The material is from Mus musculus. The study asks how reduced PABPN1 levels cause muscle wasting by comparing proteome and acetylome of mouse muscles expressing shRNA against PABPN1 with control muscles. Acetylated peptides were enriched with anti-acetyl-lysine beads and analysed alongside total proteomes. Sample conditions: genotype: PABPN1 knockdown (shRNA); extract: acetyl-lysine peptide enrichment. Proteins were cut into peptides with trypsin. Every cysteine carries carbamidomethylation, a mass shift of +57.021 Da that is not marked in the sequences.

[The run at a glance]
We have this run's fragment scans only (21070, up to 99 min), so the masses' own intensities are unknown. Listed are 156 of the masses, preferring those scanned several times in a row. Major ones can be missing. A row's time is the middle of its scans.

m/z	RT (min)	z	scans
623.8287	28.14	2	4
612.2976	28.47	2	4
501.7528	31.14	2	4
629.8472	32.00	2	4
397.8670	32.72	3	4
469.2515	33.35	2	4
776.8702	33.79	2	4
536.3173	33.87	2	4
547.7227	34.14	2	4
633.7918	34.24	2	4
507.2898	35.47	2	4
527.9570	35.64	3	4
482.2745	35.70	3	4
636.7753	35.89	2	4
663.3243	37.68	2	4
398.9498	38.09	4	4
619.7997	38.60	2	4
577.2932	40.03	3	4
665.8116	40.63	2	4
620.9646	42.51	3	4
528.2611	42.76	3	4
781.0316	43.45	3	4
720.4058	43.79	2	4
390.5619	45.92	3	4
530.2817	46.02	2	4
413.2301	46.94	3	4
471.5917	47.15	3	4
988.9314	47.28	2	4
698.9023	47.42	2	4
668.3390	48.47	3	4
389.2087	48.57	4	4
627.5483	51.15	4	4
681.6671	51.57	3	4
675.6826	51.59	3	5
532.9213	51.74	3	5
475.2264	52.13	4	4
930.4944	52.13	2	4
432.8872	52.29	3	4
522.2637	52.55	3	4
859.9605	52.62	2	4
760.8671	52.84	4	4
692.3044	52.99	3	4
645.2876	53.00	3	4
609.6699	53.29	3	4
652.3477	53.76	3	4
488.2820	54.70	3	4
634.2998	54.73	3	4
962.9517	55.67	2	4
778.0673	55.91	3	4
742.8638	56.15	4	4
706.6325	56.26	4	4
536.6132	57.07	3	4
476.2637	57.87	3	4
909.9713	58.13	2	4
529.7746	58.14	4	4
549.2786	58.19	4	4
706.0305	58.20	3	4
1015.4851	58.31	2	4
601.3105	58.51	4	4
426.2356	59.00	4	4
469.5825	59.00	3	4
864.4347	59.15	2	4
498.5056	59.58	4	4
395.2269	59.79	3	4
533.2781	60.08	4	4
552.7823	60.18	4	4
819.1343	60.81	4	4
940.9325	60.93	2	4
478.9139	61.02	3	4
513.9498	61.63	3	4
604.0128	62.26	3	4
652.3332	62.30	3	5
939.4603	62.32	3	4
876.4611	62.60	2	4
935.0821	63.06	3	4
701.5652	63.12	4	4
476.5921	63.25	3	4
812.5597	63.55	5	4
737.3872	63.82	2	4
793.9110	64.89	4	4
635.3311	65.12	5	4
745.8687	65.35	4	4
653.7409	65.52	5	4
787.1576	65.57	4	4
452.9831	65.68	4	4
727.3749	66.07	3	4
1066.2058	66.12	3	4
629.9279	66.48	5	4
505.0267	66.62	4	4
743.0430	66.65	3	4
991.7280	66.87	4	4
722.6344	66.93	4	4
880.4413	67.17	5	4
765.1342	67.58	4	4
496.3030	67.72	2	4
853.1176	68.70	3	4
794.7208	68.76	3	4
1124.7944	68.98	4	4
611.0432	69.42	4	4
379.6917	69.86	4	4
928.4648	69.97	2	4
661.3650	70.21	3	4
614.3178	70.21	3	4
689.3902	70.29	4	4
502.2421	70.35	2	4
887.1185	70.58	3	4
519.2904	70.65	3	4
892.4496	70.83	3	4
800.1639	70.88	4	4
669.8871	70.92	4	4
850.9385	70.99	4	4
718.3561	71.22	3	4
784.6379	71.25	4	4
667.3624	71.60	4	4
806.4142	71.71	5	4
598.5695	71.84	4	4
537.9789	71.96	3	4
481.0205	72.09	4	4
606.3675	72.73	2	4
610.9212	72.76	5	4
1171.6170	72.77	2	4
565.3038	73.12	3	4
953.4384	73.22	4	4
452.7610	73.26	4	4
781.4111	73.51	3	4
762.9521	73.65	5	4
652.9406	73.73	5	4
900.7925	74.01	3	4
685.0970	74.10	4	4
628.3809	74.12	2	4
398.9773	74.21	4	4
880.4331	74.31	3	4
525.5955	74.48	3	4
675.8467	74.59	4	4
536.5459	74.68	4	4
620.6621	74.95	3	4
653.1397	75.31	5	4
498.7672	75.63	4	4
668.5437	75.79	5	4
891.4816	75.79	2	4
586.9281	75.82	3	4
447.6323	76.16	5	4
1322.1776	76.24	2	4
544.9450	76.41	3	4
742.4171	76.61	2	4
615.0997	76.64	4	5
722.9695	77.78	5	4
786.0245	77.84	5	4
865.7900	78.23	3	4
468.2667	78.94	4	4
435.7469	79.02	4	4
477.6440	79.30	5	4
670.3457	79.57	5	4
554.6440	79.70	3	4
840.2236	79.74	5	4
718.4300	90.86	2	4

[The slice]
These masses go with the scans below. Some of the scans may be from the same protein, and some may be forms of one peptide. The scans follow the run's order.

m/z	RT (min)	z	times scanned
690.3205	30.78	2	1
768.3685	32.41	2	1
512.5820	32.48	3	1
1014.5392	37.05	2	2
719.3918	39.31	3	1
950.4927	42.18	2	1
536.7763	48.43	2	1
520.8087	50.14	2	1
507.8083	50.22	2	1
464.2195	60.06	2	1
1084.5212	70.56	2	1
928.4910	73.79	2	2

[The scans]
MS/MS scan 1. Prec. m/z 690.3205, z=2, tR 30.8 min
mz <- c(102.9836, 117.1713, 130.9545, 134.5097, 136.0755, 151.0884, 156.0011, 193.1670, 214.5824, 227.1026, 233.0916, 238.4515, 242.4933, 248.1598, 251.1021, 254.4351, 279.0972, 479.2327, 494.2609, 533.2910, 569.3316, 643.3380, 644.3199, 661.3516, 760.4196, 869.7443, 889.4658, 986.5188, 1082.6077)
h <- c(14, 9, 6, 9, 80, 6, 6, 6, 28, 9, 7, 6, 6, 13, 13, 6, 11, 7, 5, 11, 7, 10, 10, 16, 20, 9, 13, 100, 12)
Possible sequences:
1. YDDPEVQK(+42.01)DTK, 0.98
Labelled peaks:
imm. Y 136.08
int PE 227.10
y2 248.16
a2 251.10
b2 279.10
y4 533.29
y5-H2O 643.34
y5-NH3 644.32
y5 661.35
y6 760.42
y7 889.47
y8 986.52

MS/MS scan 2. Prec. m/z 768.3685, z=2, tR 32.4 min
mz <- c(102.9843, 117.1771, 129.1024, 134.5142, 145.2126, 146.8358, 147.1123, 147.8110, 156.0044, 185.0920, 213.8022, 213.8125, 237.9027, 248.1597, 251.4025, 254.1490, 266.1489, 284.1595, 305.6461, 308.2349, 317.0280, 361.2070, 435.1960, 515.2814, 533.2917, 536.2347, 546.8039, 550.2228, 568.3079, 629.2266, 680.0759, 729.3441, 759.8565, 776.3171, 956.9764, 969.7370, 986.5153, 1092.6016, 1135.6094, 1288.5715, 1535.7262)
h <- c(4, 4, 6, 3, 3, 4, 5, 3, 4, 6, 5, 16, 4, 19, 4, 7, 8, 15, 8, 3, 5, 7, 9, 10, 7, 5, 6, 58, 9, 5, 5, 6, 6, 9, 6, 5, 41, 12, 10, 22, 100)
Compared with scan 1, this peptide measures about 156.10 Da heavier. Shared peaks include that scan's y2, y4 and y8. Moved by the same mass: that scan's b2 to 435.20 (b3 here).
Possible sequences:
1. RYDDPEVQK(+42.01)DTK, 0.99
Labelled peaks:
y1-H2O 129.10
y1 147.11
y2 248.16
b3 435.20
y4-H2O 515.28
y4 533.29
b4 550.22
prec-NH3++ 759.86
b6 776.32
y8 986.52
b10 1288.57
prec 1535.73

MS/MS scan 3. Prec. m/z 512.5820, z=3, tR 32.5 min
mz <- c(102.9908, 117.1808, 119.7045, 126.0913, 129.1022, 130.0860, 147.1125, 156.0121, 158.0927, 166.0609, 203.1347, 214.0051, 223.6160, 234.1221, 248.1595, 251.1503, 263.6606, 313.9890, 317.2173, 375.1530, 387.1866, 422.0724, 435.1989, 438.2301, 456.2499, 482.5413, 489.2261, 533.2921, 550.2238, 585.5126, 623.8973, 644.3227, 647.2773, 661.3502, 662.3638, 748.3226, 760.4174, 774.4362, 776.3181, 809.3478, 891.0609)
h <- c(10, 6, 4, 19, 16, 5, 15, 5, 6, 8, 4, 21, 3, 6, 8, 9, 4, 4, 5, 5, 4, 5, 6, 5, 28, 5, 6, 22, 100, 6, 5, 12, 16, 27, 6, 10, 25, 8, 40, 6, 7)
The same neutral mass as scan 2, in a different charge state and at about the same time. Shared peaks include scan 2's b3, b4, b6, y1, y2 and y4.
Possible sequences:
1. RYDDPEVQK(+42.01)DTK, 0.99
Labelled peaks:
imm. K(ac)-NH3 126.09
y1-H2O 129.10
y1-NH3 130.09
y1 147.11
y2 248.16
int K(+42.01)DT 387.19
b3 435.20
y4 533.29
b4 550.22
y5-NH3 644.32
b5 647.28
y5 661.35
a6 748.32
y6 760.42
b6 776.32

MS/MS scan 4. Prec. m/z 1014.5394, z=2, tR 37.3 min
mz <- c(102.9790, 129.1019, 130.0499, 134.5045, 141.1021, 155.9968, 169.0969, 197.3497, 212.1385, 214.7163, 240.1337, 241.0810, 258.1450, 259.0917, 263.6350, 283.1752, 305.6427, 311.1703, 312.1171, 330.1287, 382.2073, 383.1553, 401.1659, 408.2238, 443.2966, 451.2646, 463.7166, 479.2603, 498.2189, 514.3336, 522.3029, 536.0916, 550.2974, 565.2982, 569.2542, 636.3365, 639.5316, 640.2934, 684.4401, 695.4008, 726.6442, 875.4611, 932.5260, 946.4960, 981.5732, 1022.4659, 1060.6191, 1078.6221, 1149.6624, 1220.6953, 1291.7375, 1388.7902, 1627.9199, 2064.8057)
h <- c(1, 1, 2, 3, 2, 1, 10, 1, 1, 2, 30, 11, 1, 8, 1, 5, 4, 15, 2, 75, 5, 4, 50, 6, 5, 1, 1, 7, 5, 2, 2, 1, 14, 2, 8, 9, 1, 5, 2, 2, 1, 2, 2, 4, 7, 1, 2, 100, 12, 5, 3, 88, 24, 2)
Possible sequences:
1. (+42.01)-SEAAPAAPAAAPPAEK(+42.01)APAKK, 0.99
Labelled peaks:
y1-H2O 129.10
b1 130.05
int AP-CO 141.10
int AP 169.10
int AAP 240.13
b2-H2O 241.08
b2 259.09
int AAPA 311.17
b3-H2O 312.12
b3 330.13
b4-H2O 383.16
b4 401.17
int PAAPA 408.22
y4 443.30
int PAAPAA 479.26
b5 498.22
y5 514.33
int PPAEK(+42.01) 565.30
b6 569.25
int PPAEK(+42.01)A 636.34
b7 640.29
y6 684.44
y9 981.57
y10-H2O 1060.62
y10 1078.62
y11 1149.66
y12 1220.70
y13 1291.74
y14 1388.79
y17 1627.92

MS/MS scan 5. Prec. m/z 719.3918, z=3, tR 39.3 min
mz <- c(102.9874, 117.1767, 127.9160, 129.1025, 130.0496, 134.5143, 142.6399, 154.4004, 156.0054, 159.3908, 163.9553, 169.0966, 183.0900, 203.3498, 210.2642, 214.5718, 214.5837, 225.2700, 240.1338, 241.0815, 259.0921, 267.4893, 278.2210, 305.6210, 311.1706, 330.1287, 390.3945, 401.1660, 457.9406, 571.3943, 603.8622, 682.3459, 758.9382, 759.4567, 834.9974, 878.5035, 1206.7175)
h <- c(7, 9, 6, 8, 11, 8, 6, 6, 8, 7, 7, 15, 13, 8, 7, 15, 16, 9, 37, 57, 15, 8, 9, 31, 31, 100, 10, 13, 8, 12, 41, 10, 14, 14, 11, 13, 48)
Relative to scan 4, the neutral mass is about 128.09 Da heavier. The peaks in common include that scan's b1, b2, b3 and b4. Moved by the same mass: scan 4's y4 to 571.39 (y5 here), y10 to 1206.72 (y11 here).
Possible sequences:
1. (+42.01)-SEAAPAAPAAAPPAEK(+42.01)APAKKK, 0.65
2. (+42.01)-SEAAPAAPAAAPPAEKAPAK(+42.01)KK, 0.10
3. (+42.01)-SEAAPAAPAAAPPAEKAPAKK(+42.01)K, 0.10
4. something else, 0.15
Labelled peaks, taking the likeliest candidate:
y1-H2O 129.10
b1 130.05
int AP 169.10
int AAP 240.13
b2-H2O 241.08
b2 259.09
int AAPA 311.17
b3 330.13
b4 401.17
y5 571.39
y11++ 603.86
y15++ 758.94
y18++ 878.50
y11 1206.72

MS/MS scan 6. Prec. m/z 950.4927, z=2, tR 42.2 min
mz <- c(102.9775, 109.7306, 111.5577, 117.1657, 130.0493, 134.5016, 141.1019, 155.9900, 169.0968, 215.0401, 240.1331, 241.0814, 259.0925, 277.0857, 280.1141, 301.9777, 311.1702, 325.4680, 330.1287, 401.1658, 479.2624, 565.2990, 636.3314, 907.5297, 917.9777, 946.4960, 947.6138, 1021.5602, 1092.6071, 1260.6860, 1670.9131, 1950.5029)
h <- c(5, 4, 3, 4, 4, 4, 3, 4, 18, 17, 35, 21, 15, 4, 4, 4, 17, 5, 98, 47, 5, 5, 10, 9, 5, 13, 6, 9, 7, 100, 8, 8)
Relative to scan 4, this peptide measures about 128.09 Da lighter. The peaks in common include scan 4's b1, b2, b3 and b4. Shifted by that mass: scan 4's y11 to 1021.56 (y10 here), y12 to 1092.61 (y11 here), y14 to 1260.69 (y13 here).
Possible sequences:
1. (+42.01)-SEAAPAAPAAAPPAEKAPAK(+42.01), 0.80
2. (+42.01)-SEAAPAAPAAAPPAEK(+42.01)APAK, 0.10
Labelled peaks, taking the likeliest candidate:
b1 130.05
int AP-CO 141.10
int AP 169.10
int AAP 240.13
b2-H2O 241.08
b2 259.09
int AAPA 311.17
b3 330.13
b4 401.17
int PAAPAA 479.26
y10 1021.56
y11 1092.61
y13 1260.69

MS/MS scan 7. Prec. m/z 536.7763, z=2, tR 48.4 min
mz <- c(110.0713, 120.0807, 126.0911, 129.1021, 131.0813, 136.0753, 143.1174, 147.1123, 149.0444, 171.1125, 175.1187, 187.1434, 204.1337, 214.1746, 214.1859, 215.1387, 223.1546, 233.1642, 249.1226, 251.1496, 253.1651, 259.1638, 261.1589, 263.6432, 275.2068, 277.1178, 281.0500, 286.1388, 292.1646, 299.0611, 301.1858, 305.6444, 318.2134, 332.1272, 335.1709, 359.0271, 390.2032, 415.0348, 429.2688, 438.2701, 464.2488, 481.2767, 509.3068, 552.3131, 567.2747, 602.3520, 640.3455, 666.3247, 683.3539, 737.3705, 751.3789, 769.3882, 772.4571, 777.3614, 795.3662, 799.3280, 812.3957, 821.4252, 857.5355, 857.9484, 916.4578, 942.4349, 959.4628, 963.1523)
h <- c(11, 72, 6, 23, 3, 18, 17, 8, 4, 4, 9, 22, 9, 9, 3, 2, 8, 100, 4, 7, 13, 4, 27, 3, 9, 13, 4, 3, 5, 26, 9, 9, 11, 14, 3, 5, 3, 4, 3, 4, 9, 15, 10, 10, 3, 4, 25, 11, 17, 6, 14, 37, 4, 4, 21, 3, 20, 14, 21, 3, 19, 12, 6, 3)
Possible sequences:
1. LFEMAYK(+43.01)K, 0.90
Labelled peaks:
imm. F 120.08
y1-H2O 129.10
imm. Y 136.08
y1 147.11
a2 233.16
int FE-CO 249.12
b2 261.16
int FE 277.12
y2-NH3 301.19
y2 318.21
int EMA 332.13
int YK(+43.01) 335.17
b3 390.20
y3-NH3 464.25
y3 481.28
y4 552.31
y5-NH3 666.32
y5 683.35
y6-NH3 795.37
y6 812.40
y7-NH3 942.43
y7 959.46

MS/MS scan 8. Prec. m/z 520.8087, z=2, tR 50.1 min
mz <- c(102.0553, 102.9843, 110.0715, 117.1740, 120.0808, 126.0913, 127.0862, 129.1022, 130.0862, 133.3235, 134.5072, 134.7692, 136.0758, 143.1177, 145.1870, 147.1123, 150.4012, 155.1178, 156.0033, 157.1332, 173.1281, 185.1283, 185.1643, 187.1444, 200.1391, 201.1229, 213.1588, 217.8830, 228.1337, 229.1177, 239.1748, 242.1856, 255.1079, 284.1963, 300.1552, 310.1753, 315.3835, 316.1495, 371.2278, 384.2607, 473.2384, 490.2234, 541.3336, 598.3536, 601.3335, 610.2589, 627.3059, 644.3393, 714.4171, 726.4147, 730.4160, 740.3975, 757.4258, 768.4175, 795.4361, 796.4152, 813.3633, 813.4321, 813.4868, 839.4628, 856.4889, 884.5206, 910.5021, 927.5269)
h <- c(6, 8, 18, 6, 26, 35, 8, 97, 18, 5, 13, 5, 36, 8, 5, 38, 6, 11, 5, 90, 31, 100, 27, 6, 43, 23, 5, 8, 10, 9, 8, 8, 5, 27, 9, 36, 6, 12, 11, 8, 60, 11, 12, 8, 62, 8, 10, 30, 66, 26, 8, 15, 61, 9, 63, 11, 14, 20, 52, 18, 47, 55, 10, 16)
Possible sequences:
1. LAVLK(+43.01)YYK, 0.90
Labelled peaks:
y1-H2O 129.10
y1-NH3 130.09
imm. Y 136.08
y1 147.11
a2 157.13
b2 185.13
int VL-CO 185.16
int VL 213.16
b3 284.20
y2 310.18
int VLK(+43.01) 384.26
y3 473.24
y4-NH3 627.31
y4 644.34
b6-NH3 714.42
y5-NH3 740.40
y5 757.43
y6-NH3 839.46
y6 856.49
y7-NH3 910.50
y7 927.53

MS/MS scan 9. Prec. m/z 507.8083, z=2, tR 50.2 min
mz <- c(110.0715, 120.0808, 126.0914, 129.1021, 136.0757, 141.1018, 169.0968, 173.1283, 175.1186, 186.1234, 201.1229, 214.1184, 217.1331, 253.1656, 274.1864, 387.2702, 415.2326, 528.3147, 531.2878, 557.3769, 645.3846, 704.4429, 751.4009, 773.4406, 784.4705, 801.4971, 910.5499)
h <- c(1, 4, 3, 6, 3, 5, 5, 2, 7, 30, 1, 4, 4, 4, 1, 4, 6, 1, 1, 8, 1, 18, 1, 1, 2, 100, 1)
Possible sequences:
1. NVPFK(+42.01)IVR, 0.99
Labelled peaks:
imm. F 120.08
imm. K(ac)-NH3 126.09
y1 175.12
a2 186.12
b2 214.12
y2 274.19
y3 387.27
int PFK(+42.01) 415.23
int PFK(+42.01)I 528.31
y4 557.38
y5 704.44
y6-NH3 784.47
y6 801.50

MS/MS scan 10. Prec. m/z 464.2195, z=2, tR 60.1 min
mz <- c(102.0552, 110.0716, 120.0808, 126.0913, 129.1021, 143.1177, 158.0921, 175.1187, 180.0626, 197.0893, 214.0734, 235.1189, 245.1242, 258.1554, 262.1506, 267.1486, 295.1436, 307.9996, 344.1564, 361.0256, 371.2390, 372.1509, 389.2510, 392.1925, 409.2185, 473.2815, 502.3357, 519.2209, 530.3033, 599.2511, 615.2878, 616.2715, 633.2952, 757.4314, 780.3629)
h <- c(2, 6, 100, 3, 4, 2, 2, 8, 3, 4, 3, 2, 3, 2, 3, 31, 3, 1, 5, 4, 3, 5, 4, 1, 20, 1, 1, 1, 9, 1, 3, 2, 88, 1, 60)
Possible sequences:
1. FFDSQGAR, 0.45
2. something else, 0.55
Labelled peaks:
imm. F 120.08
y1-NH3 158.09
y1 175.12
a2 267.15
b2 295.14
int SQGA 344.16
y6-H2O 615.29
y6-NH3 616.27
y6 633.30
y7 780.36

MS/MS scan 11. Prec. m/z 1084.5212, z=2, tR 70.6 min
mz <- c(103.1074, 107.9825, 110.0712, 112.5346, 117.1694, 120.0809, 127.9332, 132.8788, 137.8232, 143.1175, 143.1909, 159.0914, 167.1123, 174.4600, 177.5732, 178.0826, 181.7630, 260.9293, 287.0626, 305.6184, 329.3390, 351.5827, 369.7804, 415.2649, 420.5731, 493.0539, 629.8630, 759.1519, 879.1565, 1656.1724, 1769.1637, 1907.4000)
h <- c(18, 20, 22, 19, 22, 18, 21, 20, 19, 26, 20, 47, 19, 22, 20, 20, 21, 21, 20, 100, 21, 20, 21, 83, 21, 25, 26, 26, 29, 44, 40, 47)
Possible sequences: no peptide assigned

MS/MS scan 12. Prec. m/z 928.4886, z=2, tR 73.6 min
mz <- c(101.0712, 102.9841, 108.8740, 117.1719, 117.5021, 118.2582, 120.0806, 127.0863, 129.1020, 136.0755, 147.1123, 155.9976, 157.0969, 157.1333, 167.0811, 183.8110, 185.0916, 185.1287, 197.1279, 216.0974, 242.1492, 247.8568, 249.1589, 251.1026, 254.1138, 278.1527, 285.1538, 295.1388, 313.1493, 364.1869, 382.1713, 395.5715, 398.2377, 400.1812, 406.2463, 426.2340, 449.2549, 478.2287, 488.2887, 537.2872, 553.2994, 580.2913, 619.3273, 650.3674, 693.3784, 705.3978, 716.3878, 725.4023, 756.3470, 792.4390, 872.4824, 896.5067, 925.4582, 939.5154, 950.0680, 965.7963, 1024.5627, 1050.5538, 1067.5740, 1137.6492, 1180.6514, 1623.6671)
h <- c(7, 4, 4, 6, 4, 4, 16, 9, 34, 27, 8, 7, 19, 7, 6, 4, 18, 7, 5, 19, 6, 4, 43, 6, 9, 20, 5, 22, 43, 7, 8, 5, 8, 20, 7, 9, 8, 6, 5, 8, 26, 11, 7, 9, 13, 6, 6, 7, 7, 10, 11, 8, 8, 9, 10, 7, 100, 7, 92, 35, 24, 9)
Possible sequences:
1. LYSPSQIGAFVLMK(+43.01)MK, 0.85
2. something else, 0.15
Labelled peaks:
imm. Q 101.07
imm. F 120.08
y1-H2O 129.10
imm. Y 136.08
y1 147.11
int IGA 242.15
a2 249.16
y2 278.15
int PSQ-H2O 295.14
int PSQ 313.15
b3 364.19
int SPSQ 400.18
int PSQI 426.23
y3 449.25
y4 580.29
y5 693.38
y6 792.44
y7 939.52
y9-NH3 1050.55
y9 1067.57
y10 1180.65

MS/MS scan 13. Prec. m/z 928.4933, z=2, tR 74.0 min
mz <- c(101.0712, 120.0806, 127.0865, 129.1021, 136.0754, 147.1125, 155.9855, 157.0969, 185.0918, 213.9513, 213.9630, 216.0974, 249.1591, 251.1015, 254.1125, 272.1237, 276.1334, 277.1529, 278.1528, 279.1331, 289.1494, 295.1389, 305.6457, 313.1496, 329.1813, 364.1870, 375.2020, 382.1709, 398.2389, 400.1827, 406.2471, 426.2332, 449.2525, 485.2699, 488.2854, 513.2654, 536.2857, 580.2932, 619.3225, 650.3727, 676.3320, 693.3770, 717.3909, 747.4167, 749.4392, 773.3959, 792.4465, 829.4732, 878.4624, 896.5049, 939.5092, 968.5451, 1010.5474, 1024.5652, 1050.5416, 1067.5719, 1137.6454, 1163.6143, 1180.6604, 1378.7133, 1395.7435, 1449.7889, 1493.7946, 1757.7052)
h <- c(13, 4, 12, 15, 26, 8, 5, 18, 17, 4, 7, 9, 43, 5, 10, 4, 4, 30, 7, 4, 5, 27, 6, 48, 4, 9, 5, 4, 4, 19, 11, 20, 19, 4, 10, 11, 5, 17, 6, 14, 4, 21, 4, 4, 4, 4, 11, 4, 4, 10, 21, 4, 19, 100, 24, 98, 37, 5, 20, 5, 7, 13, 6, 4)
The same precursor as scan 12 and at about the same time. Shared peaks include scan 12's y2, y3, y4, y5, y6, y7, y9 and y10.
Possible sequences:
1. LYSPSQIGAFVLMK(+43.01)MK, 0.90
Labelled peaks:
imm. Q 101.07
imm. F 120.08
y1-H2O 129.10
imm. Y 136.08
y1 147.11
int SP-CO 157.10
int SP 185.09
int SQ 216.10
a2 249.16
int YS 251.10
int SPS-H2O 254.11
int SPS 272.12
int GAF 276.13
b2 277.15
y2 278.15
int PSQ-H2O 295.14
int PSQ 313.15
int SQI 329.18
b3 364.19
int GAFV 375.20
int SPSQ 400.18
int PSQI 426.23
y3 449.25
y4 580.29
b6 676.33
y5 693.38
y6 792.45
y7 939.51
y8 1010.55
y9-NH3 1050.54
y9 1067.57
b11 1163.61
y10 1180.66
y12-NH3 1378.71
y12 1395.74

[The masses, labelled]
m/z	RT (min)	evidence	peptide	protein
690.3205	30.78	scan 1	YDDPEVQK(+42.01)DTK	Hspa9
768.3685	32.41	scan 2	RYDDPEVQK(+42.01)DTK	Hspa9
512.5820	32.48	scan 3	RYDDPEVQK(+42.01)DTK	Hspa9
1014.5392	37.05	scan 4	(+42.01)-SEAAPAAPAAAPPAEK(+42.01)APAKK	H1-2
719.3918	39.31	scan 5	(+42.01)-SEAAPAAPAAAPPAEK(+42.01)APAKKK (site uncertain)	H1-2
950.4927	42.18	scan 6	(+42.01)-SEAAPAAPAAAPPAEKAPAK(+42.01) (site uncertain)	H1-2
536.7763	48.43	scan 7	LFEMAYK(+43.01)K	Hspa9
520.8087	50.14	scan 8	LAVLK(+43.01)YYK	Rps27a
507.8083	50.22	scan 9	NVPFK(+42.01)IVR	Hspa9
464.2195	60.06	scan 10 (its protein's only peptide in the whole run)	FFDSQGAR (only a guess)	Ticrr, if the peptide is right (rests on one peptide)
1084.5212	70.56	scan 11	unknown	-
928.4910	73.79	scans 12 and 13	LYSPSQIGAFVLMK(+43.01)MK	Hspa9

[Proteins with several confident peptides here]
- Scans 1, 2, 3, 7, 9, 12 and 13: 5 peptides of Stress-70 protein, mitochondrial (Hspa9, P38647). These scans cover residues 127-146, 160-175 and 647-654 of its 679 residues.
- Scans 4, 5 and 6: 3 peptides of Histone H1.2 (H1-2, P15864). These scans cover residues 2-23 of its 212 residues.